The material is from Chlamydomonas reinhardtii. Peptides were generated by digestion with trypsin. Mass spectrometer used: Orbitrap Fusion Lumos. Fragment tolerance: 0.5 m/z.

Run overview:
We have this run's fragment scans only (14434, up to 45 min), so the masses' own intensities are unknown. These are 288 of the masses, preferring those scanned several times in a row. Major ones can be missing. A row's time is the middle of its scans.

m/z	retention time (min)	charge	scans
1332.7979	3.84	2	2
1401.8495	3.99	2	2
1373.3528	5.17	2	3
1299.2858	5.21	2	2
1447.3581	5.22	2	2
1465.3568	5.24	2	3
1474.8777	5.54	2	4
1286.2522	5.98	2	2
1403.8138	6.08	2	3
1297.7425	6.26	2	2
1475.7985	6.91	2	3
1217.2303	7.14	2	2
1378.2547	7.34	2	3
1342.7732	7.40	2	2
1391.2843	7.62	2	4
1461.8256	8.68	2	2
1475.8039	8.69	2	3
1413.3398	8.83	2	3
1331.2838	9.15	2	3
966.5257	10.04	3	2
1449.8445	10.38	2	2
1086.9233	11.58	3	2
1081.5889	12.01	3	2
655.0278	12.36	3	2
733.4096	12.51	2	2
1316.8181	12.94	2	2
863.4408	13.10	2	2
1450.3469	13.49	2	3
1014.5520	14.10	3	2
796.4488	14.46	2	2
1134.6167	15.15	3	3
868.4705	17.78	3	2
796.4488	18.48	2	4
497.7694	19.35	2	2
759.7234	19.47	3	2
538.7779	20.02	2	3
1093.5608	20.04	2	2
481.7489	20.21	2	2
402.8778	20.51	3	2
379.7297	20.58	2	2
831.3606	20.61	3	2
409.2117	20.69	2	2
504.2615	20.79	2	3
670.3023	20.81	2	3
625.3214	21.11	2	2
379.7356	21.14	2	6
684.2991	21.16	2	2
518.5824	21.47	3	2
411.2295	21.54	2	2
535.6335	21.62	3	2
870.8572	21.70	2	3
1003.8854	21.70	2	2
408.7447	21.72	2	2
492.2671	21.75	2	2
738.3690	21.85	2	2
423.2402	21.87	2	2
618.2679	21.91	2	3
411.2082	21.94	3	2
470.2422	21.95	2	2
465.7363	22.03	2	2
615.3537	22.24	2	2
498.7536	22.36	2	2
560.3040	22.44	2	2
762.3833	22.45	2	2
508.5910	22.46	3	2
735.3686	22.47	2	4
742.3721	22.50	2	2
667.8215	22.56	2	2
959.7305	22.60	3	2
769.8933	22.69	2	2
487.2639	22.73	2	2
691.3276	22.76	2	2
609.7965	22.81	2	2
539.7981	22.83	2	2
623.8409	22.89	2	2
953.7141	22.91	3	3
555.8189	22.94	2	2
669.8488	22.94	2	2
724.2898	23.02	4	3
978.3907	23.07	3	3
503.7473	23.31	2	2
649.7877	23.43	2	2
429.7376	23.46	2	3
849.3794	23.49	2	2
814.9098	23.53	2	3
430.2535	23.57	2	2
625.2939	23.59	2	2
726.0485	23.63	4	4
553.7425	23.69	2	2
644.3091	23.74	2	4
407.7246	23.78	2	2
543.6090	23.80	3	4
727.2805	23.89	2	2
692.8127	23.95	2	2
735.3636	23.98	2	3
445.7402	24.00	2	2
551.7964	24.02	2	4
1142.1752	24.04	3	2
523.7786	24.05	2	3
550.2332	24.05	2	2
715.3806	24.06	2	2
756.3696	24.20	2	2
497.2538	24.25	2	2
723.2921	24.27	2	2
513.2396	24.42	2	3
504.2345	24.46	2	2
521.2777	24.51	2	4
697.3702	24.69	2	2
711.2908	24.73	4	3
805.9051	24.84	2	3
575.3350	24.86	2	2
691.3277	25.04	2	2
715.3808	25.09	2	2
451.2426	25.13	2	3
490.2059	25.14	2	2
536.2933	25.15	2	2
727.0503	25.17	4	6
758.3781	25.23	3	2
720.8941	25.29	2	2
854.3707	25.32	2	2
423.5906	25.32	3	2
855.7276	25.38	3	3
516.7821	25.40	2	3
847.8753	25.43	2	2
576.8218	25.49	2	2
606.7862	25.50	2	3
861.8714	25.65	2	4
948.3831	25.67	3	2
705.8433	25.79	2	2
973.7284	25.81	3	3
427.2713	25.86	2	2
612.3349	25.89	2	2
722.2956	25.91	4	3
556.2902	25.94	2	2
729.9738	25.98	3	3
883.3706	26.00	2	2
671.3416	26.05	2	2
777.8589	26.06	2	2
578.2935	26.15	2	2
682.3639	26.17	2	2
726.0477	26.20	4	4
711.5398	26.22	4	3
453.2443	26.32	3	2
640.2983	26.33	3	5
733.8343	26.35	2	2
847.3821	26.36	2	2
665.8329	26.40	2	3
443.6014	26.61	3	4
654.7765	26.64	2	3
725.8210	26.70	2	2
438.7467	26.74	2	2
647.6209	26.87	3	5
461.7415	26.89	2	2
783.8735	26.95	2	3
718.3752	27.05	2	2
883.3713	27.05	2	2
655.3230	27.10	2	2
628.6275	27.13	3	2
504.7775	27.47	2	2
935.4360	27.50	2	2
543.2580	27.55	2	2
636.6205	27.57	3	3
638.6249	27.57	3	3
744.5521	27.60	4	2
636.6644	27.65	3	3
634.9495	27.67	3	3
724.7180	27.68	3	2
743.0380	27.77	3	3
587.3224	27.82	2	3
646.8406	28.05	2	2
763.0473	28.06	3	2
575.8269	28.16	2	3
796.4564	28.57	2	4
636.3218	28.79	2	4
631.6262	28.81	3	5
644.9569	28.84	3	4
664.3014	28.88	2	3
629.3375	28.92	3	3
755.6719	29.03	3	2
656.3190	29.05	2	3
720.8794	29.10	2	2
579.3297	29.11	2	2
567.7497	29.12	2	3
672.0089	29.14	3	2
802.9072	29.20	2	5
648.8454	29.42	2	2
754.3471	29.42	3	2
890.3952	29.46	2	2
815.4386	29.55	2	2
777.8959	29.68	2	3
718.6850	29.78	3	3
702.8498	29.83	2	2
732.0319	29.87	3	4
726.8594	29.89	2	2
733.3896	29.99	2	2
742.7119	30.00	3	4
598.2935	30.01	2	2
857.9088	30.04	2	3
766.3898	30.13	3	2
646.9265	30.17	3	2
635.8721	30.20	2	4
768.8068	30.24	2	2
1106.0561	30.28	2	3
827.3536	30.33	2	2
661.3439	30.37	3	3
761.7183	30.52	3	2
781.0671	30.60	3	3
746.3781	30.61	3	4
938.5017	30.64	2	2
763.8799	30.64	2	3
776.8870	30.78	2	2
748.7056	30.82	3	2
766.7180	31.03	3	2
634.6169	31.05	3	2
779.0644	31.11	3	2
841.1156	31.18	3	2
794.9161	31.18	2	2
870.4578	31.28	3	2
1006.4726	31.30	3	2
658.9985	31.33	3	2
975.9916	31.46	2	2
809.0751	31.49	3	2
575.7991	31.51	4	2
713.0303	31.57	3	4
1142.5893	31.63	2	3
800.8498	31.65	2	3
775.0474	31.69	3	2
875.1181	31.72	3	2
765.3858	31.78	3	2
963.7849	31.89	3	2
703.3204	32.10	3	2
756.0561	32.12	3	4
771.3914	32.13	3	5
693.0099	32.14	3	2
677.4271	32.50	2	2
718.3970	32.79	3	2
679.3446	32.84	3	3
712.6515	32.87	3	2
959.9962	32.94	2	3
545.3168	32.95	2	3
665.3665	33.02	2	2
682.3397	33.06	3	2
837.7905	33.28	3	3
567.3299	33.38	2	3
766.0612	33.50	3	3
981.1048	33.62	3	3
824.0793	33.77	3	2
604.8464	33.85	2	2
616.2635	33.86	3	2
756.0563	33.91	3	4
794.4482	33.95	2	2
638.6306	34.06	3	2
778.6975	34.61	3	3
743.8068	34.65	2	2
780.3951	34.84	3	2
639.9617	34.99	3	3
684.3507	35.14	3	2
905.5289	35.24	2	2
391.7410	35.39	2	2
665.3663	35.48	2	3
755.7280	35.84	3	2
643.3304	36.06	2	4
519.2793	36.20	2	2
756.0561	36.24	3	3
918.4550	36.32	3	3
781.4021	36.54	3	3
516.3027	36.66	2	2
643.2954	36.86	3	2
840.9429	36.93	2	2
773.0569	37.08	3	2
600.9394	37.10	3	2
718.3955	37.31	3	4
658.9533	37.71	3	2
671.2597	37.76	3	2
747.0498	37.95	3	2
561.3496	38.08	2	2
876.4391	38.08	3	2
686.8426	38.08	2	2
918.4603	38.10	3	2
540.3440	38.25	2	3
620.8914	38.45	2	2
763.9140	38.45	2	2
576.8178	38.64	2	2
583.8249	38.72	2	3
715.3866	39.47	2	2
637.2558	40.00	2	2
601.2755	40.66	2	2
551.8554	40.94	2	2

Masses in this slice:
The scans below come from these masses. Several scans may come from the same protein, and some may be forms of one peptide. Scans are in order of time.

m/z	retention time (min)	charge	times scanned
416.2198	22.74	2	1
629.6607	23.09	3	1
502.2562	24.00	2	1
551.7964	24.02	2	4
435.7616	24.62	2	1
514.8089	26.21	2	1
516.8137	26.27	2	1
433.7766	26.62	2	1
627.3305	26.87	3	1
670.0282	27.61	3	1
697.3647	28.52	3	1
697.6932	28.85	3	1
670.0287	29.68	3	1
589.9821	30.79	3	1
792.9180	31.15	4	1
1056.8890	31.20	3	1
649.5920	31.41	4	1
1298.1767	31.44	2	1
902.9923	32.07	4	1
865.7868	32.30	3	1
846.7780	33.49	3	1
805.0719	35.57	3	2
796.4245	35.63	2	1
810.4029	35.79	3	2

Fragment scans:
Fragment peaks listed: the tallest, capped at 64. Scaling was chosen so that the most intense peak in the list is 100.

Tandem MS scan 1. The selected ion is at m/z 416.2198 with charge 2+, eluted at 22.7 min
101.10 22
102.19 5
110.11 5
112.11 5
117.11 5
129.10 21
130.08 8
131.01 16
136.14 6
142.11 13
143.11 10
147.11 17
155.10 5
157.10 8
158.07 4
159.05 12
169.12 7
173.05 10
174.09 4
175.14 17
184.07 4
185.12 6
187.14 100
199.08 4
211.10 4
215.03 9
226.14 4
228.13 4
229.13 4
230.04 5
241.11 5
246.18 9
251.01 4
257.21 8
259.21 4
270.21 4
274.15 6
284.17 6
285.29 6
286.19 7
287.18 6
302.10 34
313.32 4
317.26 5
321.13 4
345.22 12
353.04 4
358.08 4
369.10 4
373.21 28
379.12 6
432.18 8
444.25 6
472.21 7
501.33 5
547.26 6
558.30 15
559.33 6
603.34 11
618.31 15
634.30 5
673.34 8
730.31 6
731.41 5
Likeliest peptide: TGN[Deamidated]GGGLVR
Confidence: 90%
Source protein: Midasin (CHLRE_03g161800v5, A0A2K3DWG3)
Matched peaks:
175.14 y1
444.25 y4
501.33 y5
558.30 y6
673.34 y7
730.31 y8
159.05 b2
157.10 y1-H2O
131.01 a2
246.18 a3
559.33 y6 M+1

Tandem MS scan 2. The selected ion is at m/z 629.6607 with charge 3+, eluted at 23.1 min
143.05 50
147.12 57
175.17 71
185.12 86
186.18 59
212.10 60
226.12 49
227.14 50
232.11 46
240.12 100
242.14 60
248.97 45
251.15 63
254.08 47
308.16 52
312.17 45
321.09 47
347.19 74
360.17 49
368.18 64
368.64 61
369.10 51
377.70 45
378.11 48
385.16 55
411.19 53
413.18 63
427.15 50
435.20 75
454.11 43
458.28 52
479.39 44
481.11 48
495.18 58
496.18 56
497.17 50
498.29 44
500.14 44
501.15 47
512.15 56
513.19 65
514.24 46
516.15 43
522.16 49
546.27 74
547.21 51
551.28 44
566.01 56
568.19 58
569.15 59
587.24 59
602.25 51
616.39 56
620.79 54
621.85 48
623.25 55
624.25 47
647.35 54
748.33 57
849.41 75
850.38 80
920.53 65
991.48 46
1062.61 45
Likeliest peptide: QQQQQLAAAATTTADGRK
Confidence: 99%
Source protein: Midasin (CHLRE_03g161800v5, A0A2K3DWG3)
Matched peaks:
147.12 y1
360.17 y3
546.27 y5
647.35 y6
748.33 y7
849.41 y8
920.53 y9
991.48 y10
1062.61 y11
385.16 b3
513.19 b4
620.79 b12(2+)

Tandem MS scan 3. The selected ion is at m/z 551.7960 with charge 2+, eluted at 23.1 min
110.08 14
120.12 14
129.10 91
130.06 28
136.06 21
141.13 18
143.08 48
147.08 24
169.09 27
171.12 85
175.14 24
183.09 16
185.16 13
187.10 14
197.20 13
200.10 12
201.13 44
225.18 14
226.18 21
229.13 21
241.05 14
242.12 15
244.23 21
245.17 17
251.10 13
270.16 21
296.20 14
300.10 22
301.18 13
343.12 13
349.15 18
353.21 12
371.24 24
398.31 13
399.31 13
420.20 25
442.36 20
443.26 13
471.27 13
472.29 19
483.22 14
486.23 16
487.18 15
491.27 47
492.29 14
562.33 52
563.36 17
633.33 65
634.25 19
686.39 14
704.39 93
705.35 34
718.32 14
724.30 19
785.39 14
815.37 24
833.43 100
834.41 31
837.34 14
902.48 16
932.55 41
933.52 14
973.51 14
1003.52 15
Likeliest peptide: VAVEAAAAASSR
Confidence: 99%
Source protein: Midasin (CHLRE_03g161800v5, A0A2K3DWG3)
Matched peaks:
175.14 y1
349.15 y3
420.20 y4
491.27 y5
562.33 y6
633.33 y7
704.39 y8
833.43 y9
932.55 y10
1003.52 y11
171.12 b2
270.16 b3
399.31 b4
686.39 y8-H2O
815.37 y9-H2O
143.08 a2
242.12 a3
371.24 a4
442.36 a5
492.29 y5 M+1
563.36 y6 M+1
634.25 y7 M+1
705.35 y8 M+1
834.41 y9 M+1
933.52 y10 M+1

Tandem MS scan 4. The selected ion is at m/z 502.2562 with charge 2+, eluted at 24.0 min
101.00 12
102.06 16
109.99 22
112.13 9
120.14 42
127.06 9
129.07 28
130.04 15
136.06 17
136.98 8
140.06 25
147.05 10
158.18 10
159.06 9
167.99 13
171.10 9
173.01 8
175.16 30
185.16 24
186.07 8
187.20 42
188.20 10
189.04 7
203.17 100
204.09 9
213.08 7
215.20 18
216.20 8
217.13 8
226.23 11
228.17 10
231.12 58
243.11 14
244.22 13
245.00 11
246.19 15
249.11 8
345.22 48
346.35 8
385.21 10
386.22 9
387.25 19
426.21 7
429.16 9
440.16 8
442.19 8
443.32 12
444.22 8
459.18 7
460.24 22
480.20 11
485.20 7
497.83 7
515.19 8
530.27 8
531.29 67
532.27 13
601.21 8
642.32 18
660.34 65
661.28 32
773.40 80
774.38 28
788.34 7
Likeliest peptide: TELEADVAR
Confidence: 99%
Source protein: Midasin (CHLRE_03g161800v5, A0A2K3DWG3)
Matched peaks:
175.16 y1
246.19 y2
345.22 y3
460.24 y4
531.29 y5
660.34 y6
773.40 y7
387.25 y7(2+)
231.12 b2
228.17 y2-H2O
442.19 y4-H2O
642.32 y6-H2O
213.08 b2-H2O
203.17 a2
532.27 y5 M+1
661.28 y6 M+1
774.38 y7 M+1

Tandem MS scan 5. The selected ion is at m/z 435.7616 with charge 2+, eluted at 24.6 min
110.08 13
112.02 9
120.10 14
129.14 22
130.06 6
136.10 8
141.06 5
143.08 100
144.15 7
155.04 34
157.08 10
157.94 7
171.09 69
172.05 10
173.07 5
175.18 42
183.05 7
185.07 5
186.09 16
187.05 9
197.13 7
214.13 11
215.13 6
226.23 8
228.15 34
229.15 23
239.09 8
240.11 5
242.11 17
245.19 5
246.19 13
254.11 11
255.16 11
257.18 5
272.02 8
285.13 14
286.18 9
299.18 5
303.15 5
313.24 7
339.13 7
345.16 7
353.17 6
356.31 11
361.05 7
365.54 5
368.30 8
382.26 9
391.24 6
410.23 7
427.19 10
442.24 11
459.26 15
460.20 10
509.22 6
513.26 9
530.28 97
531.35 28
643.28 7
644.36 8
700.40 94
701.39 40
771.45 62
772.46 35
Likeliest peptide: VAGLANVAR
Confidence: 99%
Source protein: Midasin (CHLRE_03g161800v5, A0A2K3DWG3)
Matched peaks:
175.18 y1
246.19 y2
345.16 y3
459.26 y4
530.28 y5
700.40 y7
771.45 y8
171.09 b2
228.15 b3
157.08 y1-H2O
442.24 y4-NH3
513.26 y5-NH3
509.22 b6-NH3
143.08 a2
531.35 y5 M+1
701.39 y7 M+1
772.46 y8 M+1

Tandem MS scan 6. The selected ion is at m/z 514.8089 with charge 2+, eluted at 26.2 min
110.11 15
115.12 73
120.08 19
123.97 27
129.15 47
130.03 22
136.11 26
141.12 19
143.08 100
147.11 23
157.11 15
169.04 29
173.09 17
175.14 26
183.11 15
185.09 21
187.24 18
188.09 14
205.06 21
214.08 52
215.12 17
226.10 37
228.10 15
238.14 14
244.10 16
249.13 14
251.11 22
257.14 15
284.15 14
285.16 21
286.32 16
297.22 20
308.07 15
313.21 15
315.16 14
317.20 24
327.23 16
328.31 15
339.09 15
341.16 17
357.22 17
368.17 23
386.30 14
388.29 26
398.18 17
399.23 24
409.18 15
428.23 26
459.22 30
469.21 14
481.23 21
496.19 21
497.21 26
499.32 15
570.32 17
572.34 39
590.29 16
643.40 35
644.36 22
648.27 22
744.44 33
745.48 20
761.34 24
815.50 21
Likeliest peptide: AAAATALAAAVK
Confidence: 99%
Source protein: Midasin (CHLRE_03g161800v5, A0A2K3DWG3)
Matched peaks:
147.11 y1
317.20 y3
388.29 y4
459.22 y5
572.34 y6
643.40 y7
744.44 y8
815.50 y9
143.08 b2
214.08 b3
285.16 b4
386.30 b5
570.32 b7
129.15 y1-H2O
368.17 b5-H2O
115.12 a2
257.14 a4
745.48 y8 M+1

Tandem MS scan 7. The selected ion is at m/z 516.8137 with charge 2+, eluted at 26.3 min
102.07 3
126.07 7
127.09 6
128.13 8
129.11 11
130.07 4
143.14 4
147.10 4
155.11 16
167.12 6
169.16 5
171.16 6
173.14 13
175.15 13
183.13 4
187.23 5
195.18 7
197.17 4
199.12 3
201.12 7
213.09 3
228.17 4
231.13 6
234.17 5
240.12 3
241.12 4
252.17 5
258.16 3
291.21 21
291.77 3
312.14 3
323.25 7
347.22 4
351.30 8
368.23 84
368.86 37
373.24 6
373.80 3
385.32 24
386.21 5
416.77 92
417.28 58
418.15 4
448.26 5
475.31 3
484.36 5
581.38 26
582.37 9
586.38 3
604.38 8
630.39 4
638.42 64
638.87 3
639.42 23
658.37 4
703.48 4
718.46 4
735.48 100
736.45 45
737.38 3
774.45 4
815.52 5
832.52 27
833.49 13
Likeliest peptide: VTPPGPVPLR
Confidence: 99%
Source protein: Uncharacterized protein (CHLRE_12g534450v5, A8IVP1)
Matched peaks:
175.15 y1
385.32 y3
484.36 y4
581.38 y5
291.21 y5(2+)
638.42 y6
735.48 y7
832.52 y8
416.77 y8(2+)
201.12 b2
718.46 y7-NH3
815.52 y8-NH3
183.13 b2-H2O
630.39 b7-H2O
173.14 a2
368.23 y7(2+) or y3-NH3
386.21 y3 M+1
582.37 y5 M+1
736.45 y7 M+1
833.49 y8 M+1

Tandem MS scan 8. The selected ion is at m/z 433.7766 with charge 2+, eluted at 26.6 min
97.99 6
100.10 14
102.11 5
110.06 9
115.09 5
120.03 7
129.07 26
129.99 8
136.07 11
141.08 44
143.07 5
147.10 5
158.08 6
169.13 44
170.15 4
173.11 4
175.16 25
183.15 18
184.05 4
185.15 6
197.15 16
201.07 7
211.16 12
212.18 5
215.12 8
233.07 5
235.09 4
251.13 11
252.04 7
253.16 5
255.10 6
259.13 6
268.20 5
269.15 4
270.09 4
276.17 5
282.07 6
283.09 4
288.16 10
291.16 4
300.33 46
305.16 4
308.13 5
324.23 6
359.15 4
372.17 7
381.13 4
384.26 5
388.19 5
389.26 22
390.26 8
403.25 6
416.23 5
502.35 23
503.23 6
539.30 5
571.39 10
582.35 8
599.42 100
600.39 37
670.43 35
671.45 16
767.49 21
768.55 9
Likeliest peptide: VPAPLLTR
Confidence: 99%
Source protein: Midasin (CHLRE_03g161800v5, A0A2K3DWG3)
Matched peaks:
175.16 y1
276.17 y2
389.26 y3
502.35 y4
599.42 y5
300.33 y5(2+)
670.43 y6
767.49 y7
384.26 y7(2+)
197.15 b2
268.20 b3
158.08 y1-NH3
259.13 y2-NH3
582.35 y5-NH3
169.13 a2
503.23 y4 M+1
600.39 y5 M+1
671.45 y6 M+1
768.55 y7 M+1

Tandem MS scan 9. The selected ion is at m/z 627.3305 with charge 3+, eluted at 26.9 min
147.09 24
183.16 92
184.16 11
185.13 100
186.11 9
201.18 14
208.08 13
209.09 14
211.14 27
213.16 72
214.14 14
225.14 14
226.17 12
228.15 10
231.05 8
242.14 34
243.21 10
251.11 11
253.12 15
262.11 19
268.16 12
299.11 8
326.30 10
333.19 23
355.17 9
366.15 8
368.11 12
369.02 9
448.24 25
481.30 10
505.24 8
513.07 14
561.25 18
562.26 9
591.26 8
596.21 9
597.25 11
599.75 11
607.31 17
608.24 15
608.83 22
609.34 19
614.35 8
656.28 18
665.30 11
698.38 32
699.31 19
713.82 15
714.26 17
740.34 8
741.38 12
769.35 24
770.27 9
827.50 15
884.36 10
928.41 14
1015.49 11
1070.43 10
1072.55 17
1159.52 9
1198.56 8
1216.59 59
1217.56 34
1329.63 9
Likeliest peptide: LVLQPIGSGSTEHLDGEK
Confidence: 99%
Source protein: Uncharacterized protein (CHLRE_12g534450v5, A8IVP1)
Matched peaks:
147.09 y1
333.19 y3
448.24 y4
561.25 y5
698.38 y6
827.50 y7
928.41 y8
1015.49 y9
1072.55 y10
1159.52 y11
1216.59 y12
608.83 y12(2+)
1329.63 y13
665.30 y13(2+)
713.82 y14(2+)
213.16 b2
326.30 b3
1198.56 y12-H2O
185.13 a2
699.31 y6 M+1
1217.56 y12 M+1

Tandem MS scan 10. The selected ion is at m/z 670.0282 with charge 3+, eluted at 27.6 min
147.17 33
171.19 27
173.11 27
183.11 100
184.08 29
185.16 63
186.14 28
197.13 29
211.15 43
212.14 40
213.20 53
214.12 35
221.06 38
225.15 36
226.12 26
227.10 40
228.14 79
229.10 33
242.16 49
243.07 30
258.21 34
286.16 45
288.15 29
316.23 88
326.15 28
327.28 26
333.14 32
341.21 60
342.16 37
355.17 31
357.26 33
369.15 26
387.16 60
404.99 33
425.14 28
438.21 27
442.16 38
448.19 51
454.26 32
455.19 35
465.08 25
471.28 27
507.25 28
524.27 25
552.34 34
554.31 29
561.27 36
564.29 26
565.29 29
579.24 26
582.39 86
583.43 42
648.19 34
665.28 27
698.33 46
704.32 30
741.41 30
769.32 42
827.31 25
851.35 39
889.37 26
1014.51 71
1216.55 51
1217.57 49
Against scan 9, the neutral mass is about 128.09 Da heavier. Shared peaks include scan 9's y1, y3, y4, y5, y6, y7, y12 and y13(2+). Moved by the same mass: scan 9's b2 to 341.21 (b3 here), b3 to 454.26 (b4 here).
Likeliest peptide: KLVLQPIGSGSTEHLDGEK
Confidence: 99%
Source protein: Uncharacterized protein (CHLRE_12g534450v5, A8IVP1)
Matched peaks:
147.17 y1
333.14 y3
448.19 y4
561.27 y5
698.33 y6
827.31 y7
1216.55 y12
665.28 y13(2+)
242.16 b2
341.21 b3
171.19 b3(2+)
454.26 b4
582.39 b5
425.14 b8(2+)
564.29 b5-H2O
565.29 b5-NH3
583.43 b5 M+1
1217.57 y12 M+1

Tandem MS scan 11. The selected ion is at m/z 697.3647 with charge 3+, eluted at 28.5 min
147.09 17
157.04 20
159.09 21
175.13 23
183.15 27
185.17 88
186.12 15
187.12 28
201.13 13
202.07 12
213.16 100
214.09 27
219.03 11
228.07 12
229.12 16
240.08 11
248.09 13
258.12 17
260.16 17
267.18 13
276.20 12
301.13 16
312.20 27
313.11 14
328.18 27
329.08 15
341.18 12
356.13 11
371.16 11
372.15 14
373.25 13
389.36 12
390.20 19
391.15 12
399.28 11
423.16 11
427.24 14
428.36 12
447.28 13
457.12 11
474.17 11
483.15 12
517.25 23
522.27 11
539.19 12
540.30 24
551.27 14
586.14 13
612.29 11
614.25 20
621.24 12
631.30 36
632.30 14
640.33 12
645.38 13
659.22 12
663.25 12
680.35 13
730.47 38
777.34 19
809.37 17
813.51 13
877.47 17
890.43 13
Likeliest peptide: VLVIDVNSTNGTM[Oxidation]VNGAEIK
Confidence: 99%
Source protein: Uncharacterized protein (CHLRE_12g534450v5, A8IVP1)
Matched peaks:
147.09 y1
260.16 y2
517.25 y5
631.30 y6
877.47 y8
213.16 b2
312.20 b3
540.30 b5
371.16 y3-H2O
372.15 y3-NH3
614.25 y6-NH3
522.27 b5-H2O
185.17 a2
730.47 y7 or b14(2+)
632.30 y6 M+1

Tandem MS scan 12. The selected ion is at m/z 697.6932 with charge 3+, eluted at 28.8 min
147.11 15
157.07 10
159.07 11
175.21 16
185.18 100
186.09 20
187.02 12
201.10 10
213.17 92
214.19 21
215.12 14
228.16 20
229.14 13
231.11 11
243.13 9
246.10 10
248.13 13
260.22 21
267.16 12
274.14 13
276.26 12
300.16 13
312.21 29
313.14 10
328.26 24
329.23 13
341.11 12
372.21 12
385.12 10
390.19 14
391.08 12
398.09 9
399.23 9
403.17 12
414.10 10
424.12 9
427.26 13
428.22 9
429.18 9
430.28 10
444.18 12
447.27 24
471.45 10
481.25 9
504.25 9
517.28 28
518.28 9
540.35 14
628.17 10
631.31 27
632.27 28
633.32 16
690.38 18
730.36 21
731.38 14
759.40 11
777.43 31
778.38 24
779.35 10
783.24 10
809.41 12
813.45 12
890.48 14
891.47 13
Against scan 11, this peptide measures about 0.99 Da heavier. Shared peaks include scan 11's b2, b3, b5, y1, y2, y5 and y6.
Likeliest peptide: VLVIDVNSTN[Deamidated]GTM[Oxidation]VNGAEIK
Confidence: 55%
Other contenders: VLVIDVNSTNGTM[Oxidation]VN[Deamidated]GAEIK - 25%; VLVIDVN[Deamidated]STNGTM[Oxidation]VNGAEIK - 10%
Source protein: Uncharacterized protein (CHLRE_12g534450v5, A8IVP1)
Matched peaks, assuming the first:
147.11 y1
260.22 y2
517.28 y5
631.31 y6
730.36 y7
890.48 y17(2+)
213.17 b2
312.21 b3
540.35 b5
243.13 y2-NH3
372.21 y3-NH3
185.18 a2

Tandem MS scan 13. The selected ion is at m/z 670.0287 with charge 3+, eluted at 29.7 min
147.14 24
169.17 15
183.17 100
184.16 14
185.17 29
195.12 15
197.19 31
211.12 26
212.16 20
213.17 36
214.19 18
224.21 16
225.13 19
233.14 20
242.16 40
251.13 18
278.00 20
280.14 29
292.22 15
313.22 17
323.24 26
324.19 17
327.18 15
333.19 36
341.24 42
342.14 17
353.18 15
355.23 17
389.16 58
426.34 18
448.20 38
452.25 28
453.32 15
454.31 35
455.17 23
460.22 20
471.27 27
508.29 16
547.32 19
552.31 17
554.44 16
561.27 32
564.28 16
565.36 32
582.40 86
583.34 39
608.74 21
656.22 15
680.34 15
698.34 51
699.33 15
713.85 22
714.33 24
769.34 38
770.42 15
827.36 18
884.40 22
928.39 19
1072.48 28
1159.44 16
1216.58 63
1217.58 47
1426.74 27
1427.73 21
Same precursor as scan 10, but 2 min later. Recurring here: that scan's b5, y1, y3, y4, y5, y6, y7 and y12.
Likeliest peptide: KLVLQPIGSGSTEHLDGEK
Confidence: 99%
Source protein: Uncharacterized protein (CHLRE_12g534450v5, A8IVP1)
Matched peaks:
147.14 y1
333.19 y3
448.20 y4
561.27 y5
698.34 y6
827.36 y7
928.39 y8
508.29 y9(2+)
1072.48 y10
1159.44 y11
1216.58 y12
608.74 y12(2+)
1426.74 y14
714.33 y14(2+)
884.40 y17(2+)
242.16 b2
341.24 b3
454.31 b4
582.40 b5
680.34 y6-H2O
224.21 b2-H2O
323.24 b3-H2O
564.28 b5-H2O
565.36 b5-NH3
313.22 a3
426.34 a4
656.22 b13(2+) or y13-H2O(2+)
583.34 b5 M+1
699.33 y6 M+1
1217.58 y12 M+1
1427.73 y14 M+1

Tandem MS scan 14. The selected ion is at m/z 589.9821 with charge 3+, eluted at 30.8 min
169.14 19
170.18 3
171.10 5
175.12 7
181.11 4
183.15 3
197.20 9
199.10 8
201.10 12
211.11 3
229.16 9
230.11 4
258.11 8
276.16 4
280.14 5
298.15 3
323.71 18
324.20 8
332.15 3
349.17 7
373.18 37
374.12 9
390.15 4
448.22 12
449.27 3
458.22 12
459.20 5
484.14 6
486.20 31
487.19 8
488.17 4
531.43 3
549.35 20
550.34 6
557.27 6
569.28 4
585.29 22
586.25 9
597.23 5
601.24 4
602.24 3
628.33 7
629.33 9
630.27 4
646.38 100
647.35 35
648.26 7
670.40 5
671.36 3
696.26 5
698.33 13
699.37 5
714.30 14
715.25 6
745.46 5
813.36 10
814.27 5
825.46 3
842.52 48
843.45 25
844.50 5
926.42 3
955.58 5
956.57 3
Likeliest peptide: VEPC[Carbamidomethyl]DIVLPVPTVSSR
Confidence: 99%
Source protein: Uncharacterized protein (CHLRE_12g534450v5, A8IVP1)
Matched peaks:
175.12 y1
349.17 y3
448.22 y4
549.35 y5
646.38 y6
323.71 y6(2+)
745.46 y7
373.18 y7(2+)
842.52 y8
955.58 y9
229.16 b2
486.20 b4
601.24 b5
714.30 b6
813.36 b7
926.42 b8
332.15 y3-NH3
628.33 y6-H2O
629.33 y6-NH3
211.11 b2-H2O
696.26 b6-H2O
201.10 a2
298.15 a3
458.22 a4
449.27 y4 M+1
487.19 b4 M+1
550.34 y5 M+1
630.27 y6-NH3 M+1
647.35 y6 M+1
715.25 b6 M+1
814.27 b7 M+1
843.45 y8 M+1
956.57 y9 M+1

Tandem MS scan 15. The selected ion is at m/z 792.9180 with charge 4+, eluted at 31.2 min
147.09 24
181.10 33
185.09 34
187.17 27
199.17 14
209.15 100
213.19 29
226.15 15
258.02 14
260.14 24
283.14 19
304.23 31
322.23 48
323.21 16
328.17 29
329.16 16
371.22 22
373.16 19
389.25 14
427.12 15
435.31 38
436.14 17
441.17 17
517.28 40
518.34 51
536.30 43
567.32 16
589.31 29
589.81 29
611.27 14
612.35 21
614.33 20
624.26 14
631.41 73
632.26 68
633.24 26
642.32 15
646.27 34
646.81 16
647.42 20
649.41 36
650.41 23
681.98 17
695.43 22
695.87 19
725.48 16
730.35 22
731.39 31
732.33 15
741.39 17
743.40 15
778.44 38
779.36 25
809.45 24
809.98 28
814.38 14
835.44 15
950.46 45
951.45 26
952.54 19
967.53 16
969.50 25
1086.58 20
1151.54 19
Relative to scan 11, the neutral mass is about 1078.57 Da heavier. The peaks in common include scan 11's y1, y2 and y5.
Likeliest peptide: HAILTIEGDKVLVIDVNSTNGTM[Oxidation]VN[Deamidated]GAEIK
Confidence: 75%
Other contenders: HAILTIEGDKVLVIDVNSTN[Deamidated]GTM[Oxidation]VNGAEIK - 10%
Source protein: Uncharacterized protein (CHLRE_12g534450v5, A8IVP1)
Matched peaks, assuming the first:
147.09 y1
260.14 y2
389.25 y3
517.28 y5
731.39 y7
209.15 b2
322.23 b3
435.31 b4
536.30 b5
649.41 b6
778.44 b7
835.44 b8
950.46 b9
589.31 b11(2+)
646.27 b12(2+)
695.43 b13(2+)
809.45 b15(2+)
611.27 b17(3+)
371.22 y3-H2O
614.33 y6-H2O
304.23 b3-H2O
518.34 b5-H2O
631.41 b6-H2O
1086.58 b21-H2O(2+)
181.10 a2
732.33 y7 M+1
779.36 b7 M+1
951.45 b9 M+1

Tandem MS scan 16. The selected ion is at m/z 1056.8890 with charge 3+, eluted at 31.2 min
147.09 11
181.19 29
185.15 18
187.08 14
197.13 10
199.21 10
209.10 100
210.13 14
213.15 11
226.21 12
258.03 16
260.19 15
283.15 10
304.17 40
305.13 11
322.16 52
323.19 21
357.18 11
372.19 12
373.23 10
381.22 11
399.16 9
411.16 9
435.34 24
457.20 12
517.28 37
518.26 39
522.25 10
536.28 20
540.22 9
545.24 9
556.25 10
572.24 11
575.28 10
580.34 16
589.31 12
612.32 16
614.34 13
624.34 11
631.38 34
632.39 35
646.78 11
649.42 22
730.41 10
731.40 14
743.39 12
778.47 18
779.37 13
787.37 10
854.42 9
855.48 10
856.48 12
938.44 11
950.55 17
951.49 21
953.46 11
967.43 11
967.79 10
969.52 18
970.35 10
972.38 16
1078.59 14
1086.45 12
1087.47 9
Against scan 11, the neutral mass is about 1078.57 Da heavier. The peaks in common include that scan's y1, y2 and y5.
Likeliest peptide: HAILTIEGDKVLVIDVNSTNGTM[Oxidation]VN[Deamidated]GAEIK
Confidence: 70%
Other contenders: HAILTIEGDKVLVIDVNSTN[Deamidated]GTM[Oxidation]VNGAEIK - 10%; HAILTIEGDKVLVIDVN[Deamidated]STNGTM[Oxidation]VNGAEIK - 5%
Source protein: Uncharacterized protein (CHLRE_12g534450v5, A8IVP1)
Matched peaks, assuming the first:
147.09 y1
260.19 y2
517.28 y5
632.39 y6
731.40 y7
209.10 b2
322.16 b3
435.34 b4
536.28 b5
649.42 b6
778.47 b7
950.55 b9
1078.59 b10
589.31 b11(2+)
372.19 y3-NH3
614.34 y6-H2O
304.17 b3-H2O
518.26 b5-H2O
631.38 b6-H2O
181.19 a2

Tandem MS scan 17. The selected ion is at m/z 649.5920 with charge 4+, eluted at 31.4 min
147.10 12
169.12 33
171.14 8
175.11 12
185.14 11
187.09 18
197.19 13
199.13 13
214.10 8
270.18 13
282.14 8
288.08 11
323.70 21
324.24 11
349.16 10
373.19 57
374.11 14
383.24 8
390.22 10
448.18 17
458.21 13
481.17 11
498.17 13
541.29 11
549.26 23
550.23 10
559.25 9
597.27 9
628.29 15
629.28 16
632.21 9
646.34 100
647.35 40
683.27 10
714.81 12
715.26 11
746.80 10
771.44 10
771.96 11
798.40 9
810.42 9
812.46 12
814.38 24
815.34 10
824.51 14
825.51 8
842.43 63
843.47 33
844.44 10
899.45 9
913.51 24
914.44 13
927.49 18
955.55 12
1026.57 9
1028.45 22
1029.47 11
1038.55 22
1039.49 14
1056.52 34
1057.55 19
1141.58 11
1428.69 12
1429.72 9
Relative to scan 14, this peptide measures about 827.41 Da heavier. Shared peaks include that scan's y1, y3, y4, y5, y6, y6(2+), y8 and y9. Shifted by that mass: that scan's b2 to 1056.52 (b10 here), b5 to 1428.69 (b13 here).
Likeliest peptide: EGTLDVGRVEPC[Carbamidomethyl]DIVLPVPTVSSR
Confidence: 99%
Source protein: Uncharacterized protein (CHLRE_12g534450v5, A8IVP1)
Matched peaks:
175.11 y1
349.16 y3
448.18 y4
549.26 y5
646.34 y6
323.70 y6(2+)
842.43 y8
955.55 y9
187.09 b2
288.08 b3
927.49 b9
1056.52 b10
1428.69 b13
714.81 b13(2+)
771.44 b14(2+)
628.29 y6-H2O
629.28 y6-NH3
169.12 b2-H2O
270.18 b3-H2O
383.24 b4-H2O
498.17 b5-H2O
597.27 b6-H2O
810.42 b8-H2O
1038.55 b10-H2O
899.45 a9
373.19 y7(2+) or a4
550.23 y5 M+1
647.35 y6 M+1
843.47 y8 M+1
1057.55 b10 M+1
1429.72 b13 M+1

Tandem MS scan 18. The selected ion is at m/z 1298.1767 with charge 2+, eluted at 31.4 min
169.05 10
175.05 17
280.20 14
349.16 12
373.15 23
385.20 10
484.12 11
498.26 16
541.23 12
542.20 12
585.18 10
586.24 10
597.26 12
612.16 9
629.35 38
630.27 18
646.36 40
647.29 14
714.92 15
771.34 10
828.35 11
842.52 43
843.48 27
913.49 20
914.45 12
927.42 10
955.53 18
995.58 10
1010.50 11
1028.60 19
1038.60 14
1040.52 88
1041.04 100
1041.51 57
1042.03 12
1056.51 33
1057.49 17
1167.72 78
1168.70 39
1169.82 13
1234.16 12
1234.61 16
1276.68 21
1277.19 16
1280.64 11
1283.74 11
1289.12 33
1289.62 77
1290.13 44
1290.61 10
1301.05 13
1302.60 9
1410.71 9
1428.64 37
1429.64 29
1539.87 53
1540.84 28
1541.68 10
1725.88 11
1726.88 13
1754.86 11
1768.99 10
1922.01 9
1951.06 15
Same neutral mass as scan 17, at another charge and at about the same time. The peaks in common include scan 17's b13, b13(2+), b14(2+), y1, y3, y6, y8 and y9.
Likeliest peptide: EGTLDVGRVEPC[Carbamidomethyl]DIVLPVPTVSSR
Confidence: 90%
Source protein: Uncharacterized protein (CHLRE_12g534450v5, A8IVP1)
Matched peaks:
175.05 y1
349.16 y3
646.36 y6
842.52 y8
955.53 y9
1167.72 y11
1539.87 y14
1041.04 y19(2+)
828.35 b8
927.42 b9
1056.51 b10
1428.64 b13
714.92 b13(2+)
771.34 b14(2+)
629.35 y6-NH3
169.05 b2-H2O
498.26 b5-H2O
597.26 b6-H2O
1038.60 b10-H2O
1410.71 b13-H2O
373.15 a4
1028.60 a10
1725.88 a16
1922.01 a18
1289.62 precursor-H2O(2+)
1290.13 precursor-NH3(2+)
630.27 y6-NH3 M+1
647.29 y6 M+1
843.48 y8 M+1
1057.49 b10 M+1
1168.70 y11 M+1
1429.64 b13 M+1
1540.84 y14 M+1

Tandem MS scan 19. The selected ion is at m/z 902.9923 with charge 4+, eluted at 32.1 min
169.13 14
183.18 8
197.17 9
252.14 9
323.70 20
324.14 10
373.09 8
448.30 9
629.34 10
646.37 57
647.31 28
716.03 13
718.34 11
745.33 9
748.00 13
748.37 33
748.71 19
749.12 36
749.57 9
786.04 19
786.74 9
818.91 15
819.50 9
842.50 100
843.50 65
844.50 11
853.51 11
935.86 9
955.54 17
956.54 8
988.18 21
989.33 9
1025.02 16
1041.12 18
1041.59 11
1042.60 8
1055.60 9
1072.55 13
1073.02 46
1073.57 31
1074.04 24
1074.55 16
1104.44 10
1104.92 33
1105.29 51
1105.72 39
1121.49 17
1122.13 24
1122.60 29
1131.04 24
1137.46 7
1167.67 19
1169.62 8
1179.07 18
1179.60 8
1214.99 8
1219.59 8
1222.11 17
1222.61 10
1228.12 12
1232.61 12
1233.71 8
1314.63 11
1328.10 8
Compared with scan 17, the neutral mass is about 1013.60 Da heavier. The peaks in common include scan 17's y4, y6, y6(2+), y8 and y9.
Likeliest peptide: VTPPGPVPLREGTLDVGRVEPC[Carbamidomethyl]DIVLPVPTVSSR
Confidence: 90%
Source protein: Uncharacterized protein (CHLRE_12g534450v5, A8IVP1)
Matched peaks:
448.30 y4
646.37 y6
323.70 y6(2+)
842.50 y8
955.54 y9
1167.67 y11
988.18 y27(3+)
1072.55 y30(3+)
1104.92 y31(3+)
1222.11 b23(2+)
1328.10 b25(2+)
629.34 y6-NH3
183.18 b2-H2O
745.33 y7 or b8
647.31 y6 M+1
956.54 y9 M+1

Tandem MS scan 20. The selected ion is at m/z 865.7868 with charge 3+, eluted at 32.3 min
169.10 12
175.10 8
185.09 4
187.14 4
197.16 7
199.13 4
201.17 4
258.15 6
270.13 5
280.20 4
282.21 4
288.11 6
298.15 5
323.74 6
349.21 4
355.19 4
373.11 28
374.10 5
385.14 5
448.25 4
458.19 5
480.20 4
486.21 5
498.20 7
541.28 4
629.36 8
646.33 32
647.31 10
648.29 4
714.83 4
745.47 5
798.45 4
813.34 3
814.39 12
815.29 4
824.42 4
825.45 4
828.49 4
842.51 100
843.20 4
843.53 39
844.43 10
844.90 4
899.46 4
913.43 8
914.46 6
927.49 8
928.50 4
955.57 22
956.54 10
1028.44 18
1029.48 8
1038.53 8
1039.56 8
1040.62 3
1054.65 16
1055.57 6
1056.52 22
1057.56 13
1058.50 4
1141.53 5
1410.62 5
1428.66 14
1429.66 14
The same neutral mass as scan 18, at another charge. The peaks in common include scan 18's b10, b13, b13(2+), y1, y3, y6, y8 and y9.
Likeliest peptide: EGTLDVGRVEPC[Carbamidomethyl]DIVLPVPTVSSR
Confidence: 99%
Source protein: Uncharacterized protein (CHLRE_12g534450v5, A8IVP1)
Matched peaks:
175.10 y1
349.21 y3
448.25 y4
646.33 y6
323.74 y6(2+)
745.47 y7
842.51 y8
955.57 y9
1054.65 y10
187.14 b2
288.11 b3
828.49 b8
927.49 b9
1056.52 b10
1428.66 b13
714.83 b13(2+)
629.36 y6-NH3
824.42 y8-H2O
169.10 b2-H2O
270.13 b3-H2O
498.20 b5-H2O
1038.53 b10-H2O
1410.62 b13-H2O
899.46 a9
373.11 a4 or y7(2+)
647.31 y6 M+1
928.50 b9 M+1
956.54 y9 M+1
1055.57 y10 M+1
1057.56 b10 M+1
1429.66 b13 M+1

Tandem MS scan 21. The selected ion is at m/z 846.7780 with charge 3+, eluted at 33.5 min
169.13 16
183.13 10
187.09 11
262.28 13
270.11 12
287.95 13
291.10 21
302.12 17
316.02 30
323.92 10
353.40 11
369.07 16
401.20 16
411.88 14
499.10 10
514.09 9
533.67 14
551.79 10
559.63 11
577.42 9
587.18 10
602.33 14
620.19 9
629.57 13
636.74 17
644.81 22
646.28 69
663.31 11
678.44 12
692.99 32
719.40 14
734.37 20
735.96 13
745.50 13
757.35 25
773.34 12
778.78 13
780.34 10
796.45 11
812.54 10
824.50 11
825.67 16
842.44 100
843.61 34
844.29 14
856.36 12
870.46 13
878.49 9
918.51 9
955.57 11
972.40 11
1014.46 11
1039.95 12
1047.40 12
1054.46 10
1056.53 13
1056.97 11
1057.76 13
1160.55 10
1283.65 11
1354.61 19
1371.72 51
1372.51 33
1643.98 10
Against scan 20, the neutral mass is about 57.03 Da lighter. The peaks in common include that scan's b3, b10, y6, y6(2+), y7, y8, y9 and y10. Shifted by that mass: that scan's b13 to 1371.72.
Likeliest peptide: EGTLDVGRVEPCDIVLPVPTVSSR
Confidence: 99%
Source protein: Uncharacterized protein (CHLRE_12g534450v5, A8IVP1)
Matched peaks:
262.28 y2
646.28 y6
323.92 y6(2+)
745.50 y7
842.44 y8
955.57 y9
1054.46 y10
692.99 y13(2+)
856.36 y16(2+)
187.09 b2
287.95 b3
401.20 b4
1056.53 b10
577.42 b11(2+)
1371.72 b13
824.50 y8-H2O
169.13 b2-H2O
270.11 b3-H2O
843.61 y8 M+1

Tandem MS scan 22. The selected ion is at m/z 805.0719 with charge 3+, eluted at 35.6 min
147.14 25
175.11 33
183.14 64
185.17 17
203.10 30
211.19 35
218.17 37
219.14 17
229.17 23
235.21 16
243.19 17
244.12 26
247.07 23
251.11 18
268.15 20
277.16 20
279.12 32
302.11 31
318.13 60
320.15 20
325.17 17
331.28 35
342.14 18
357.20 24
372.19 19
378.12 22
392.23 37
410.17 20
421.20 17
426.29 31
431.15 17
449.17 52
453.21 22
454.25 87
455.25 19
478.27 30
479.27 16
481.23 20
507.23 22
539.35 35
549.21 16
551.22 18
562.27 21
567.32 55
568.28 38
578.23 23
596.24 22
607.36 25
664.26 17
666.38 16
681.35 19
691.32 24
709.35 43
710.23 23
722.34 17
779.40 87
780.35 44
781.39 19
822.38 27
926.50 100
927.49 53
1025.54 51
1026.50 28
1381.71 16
Likeliest peptide: AMDYVELPIGGEIVFGDEFLAK
Confidence: 99%
Source protein: Uncharacterized protein (CHLRE_12g534450v5, A8IVP1)
Matched peaks:
147.14 y1
218.17 y2
331.28 y3
478.27 y4
607.36 y5
722.34 y6
779.40 y7
926.50 y8
1025.54 y9
1381.71 y13
203.10 b2
318.13 b3
481.23 b4
709.35 b6
822.38 b7
185.17 b2-H2O
562.27 b5-H2O
175.11 a2
453.21 a4
691.32 y13(2+) or b6-H2O
710.23 b6 M+1
780.35 y7 M+1
927.49 y8 M+1
1026.50 y9 M+1

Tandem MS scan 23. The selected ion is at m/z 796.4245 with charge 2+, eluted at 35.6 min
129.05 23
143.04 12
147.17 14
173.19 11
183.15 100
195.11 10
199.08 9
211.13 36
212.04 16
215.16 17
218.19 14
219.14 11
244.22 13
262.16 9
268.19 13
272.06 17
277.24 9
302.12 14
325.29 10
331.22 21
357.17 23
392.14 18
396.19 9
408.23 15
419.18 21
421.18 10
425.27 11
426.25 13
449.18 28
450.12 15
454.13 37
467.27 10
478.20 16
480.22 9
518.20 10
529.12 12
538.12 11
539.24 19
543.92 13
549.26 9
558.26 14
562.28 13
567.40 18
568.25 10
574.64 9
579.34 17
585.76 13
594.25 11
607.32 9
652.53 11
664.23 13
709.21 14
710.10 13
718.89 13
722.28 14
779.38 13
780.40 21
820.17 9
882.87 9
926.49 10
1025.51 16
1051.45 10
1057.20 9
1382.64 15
Relative to scan 22, this peptide measures about 821.36 Da lighter. Recurring here: that scan's y2, y3, y4, y5, y6, y7, y8 and y9.
Likeliest peptide: PIGGEIVFGDEFLAK
Confidence: 99%
Source protein: Uncharacterized protein (CHLRE_12g534450v5, A8IVP1)
Matched peaks:
147.17 y1
218.19 y2
331.22 y3
478.20 y4
607.32 y5
722.28 y6
779.38 y7
926.49 y8
1025.51 y9
211.13 b2
268.19 b3
325.29 b4
454.13 b5
567.40 b6
129.05 y1-H2O
549.26 b6-H2O
183.15 a2
426.25 a5
539.24 a6

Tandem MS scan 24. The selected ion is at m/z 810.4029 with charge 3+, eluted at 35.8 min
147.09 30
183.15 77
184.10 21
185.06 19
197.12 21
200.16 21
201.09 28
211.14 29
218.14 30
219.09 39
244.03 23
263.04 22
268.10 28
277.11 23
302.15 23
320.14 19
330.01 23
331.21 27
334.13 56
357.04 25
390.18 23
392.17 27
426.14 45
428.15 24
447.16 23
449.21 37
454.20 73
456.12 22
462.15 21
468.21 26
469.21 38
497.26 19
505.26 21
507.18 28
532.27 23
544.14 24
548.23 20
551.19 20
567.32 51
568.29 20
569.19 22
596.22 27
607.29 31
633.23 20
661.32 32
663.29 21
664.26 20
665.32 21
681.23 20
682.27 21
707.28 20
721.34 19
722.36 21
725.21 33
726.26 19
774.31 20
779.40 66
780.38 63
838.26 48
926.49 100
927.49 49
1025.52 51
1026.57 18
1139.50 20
Compared with scan 22, this peptide measures about 15.99 Da heavier. Recurring here: that scan's y1, y2, y3, y5, y6, y7, y8 and y9. Shifted by that mass: that scan's b2 to 219.09, b3 to 334.13, b4 to 497.26, b6 to 725.21, b7 to 838.26.
Likeliest peptide: AM[Oxidation]DYVELPIGGEIVFGDEFLAK
Confidence: 99%
Source protein: Uncharacterized protein (CHLRE_12g534450v5, A8IVP1)
Matched peaks:
147.09 y1
218.14 y2
331.21 y3
607.29 y5
722.36 y6
779.40 y7
390.18 y7(2+)
926.49 y8
1025.52 y9
663.29 y12(2+)
219.09 b2
334.13 b3
497.26 b4
596.22 b5
725.21 b6
838.26 b7
200.16 y2-H2O
707.28 b6-H2O
201.09 b2-H2O or y2-NH3
726.26 b6 M+1
927.49 y8 M+1
1026.57 y9 M+1

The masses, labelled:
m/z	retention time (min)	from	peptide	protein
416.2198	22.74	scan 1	TGN[Deamidated]GGGLVR	Midasin (A0A2K3DWG3)
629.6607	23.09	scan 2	QQQQQLAAAATTTADGRK	Midasin (A0A2K3DWG3)
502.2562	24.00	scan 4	TELEADVAR	Midasin (A0A2K3DWG3)
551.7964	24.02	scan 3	VAVEAAAAASSR	Midasin (A0A2K3DWG3)
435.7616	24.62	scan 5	VAGLANVAR	Midasin (A0A2K3DWG3)
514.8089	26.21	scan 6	AAAATALAAAVK	Midasin (A0A2K3DWG3)
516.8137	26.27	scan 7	VTPPGPVPLR	Uncharacterized protein (A8IVP1)
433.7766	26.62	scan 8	VPAPLLTR	Midasin (A0A2K3DWG3)
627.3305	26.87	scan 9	LVLQPIGSGSTEHLDGEK	Uncharacterized protein (A8IVP1)
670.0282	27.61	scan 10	KLVLQPIGSGSTEHLDGEK	Uncharacterized protein (A8IVP1)
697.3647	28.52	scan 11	VLVIDVNSTNGTM[Oxidation]VNGAEIK	Uncharacterized protein (A8IVP1)
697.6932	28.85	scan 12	VLVIDVNSTN[Deamidated]GTM[Oxidation]VNGAEIK (site uncertain)	Uncharacterized protein (A8IVP1)
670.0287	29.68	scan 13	KLVLQPIGSGSTEHLDGEK	Uncharacterized protein (A8IVP1)
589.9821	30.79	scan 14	VEPC[Carbamidomethyl]DIVLPVPTVSSR	Uncharacterized protein (A8IVP1)
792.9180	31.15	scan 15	HAILTIEGDKVLVIDVNSTNGTM[Oxidation]VN[Deamidated]GAEIK (site uncertain)	Uncharacterized protein (A8IVP1)
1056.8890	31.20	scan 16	HAILTIEGDKVLVIDVNSTNGTM[Oxidation]VN[Deamidated]GAEIK (site uncertain)	Uncharacterized protein (A8IVP1)
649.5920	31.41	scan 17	EGTLDVGRVEPC[Carbamidomethyl]DIVLPVPTVSSR	Uncharacterized protein (A8IVP1)
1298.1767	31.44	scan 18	EGTLDVGRVEPC[Carbamidomethyl]DIVLPVPTVSSR	Uncharacterized protein (A8IVP1)
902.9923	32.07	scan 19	VTPPGPVPLREGTLDVGRVEPC[Carbamidomethyl]DIVLPVPTVSSR	Uncharacterized protein (A8IVP1)
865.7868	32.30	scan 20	EGTLDVGRVEPC[Carbamidomethyl]DIVLPVPTVSSR	Uncharacterized protein (A8IVP1)
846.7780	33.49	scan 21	EGTLDVGRVEPCDIVLPVPTVSSR	Uncharacterized protein (A8IVP1)
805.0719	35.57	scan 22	AMDYVELPIGGEIVFGDEFLAK	Uncharacterized protein (A8IVP1)
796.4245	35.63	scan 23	PIGGEIVFGDEFLAK	Uncharacterized protein (A8IVP1)
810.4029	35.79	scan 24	AM[Oxidation]DYVELPIGGEIVFGDEFLAK	Uncharacterized protein (A8IVP1)

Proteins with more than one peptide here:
- Scans 1, 2, 3, 4, 5, 6 and 8: 7 peptides of Midasin (CHLRE_03g161800v5, A0A2K3DWG3). These scans cover residues 382-390, 2270-2277, 2661-2669, 3862-3873, 3902-3919, 5202-5213 and 5248-5256 of its 7003 residues.
- Scans 7, 9, 10, 11, 12, 13, 14, 15, 16, 17, 18, 19, 20, 21, 22, 23 and 24: 10 peptides of Uncharacterized protein (CHLRE_12g534450v5, A8IVP1). These scans cover residues 32-136 of its 146 residues.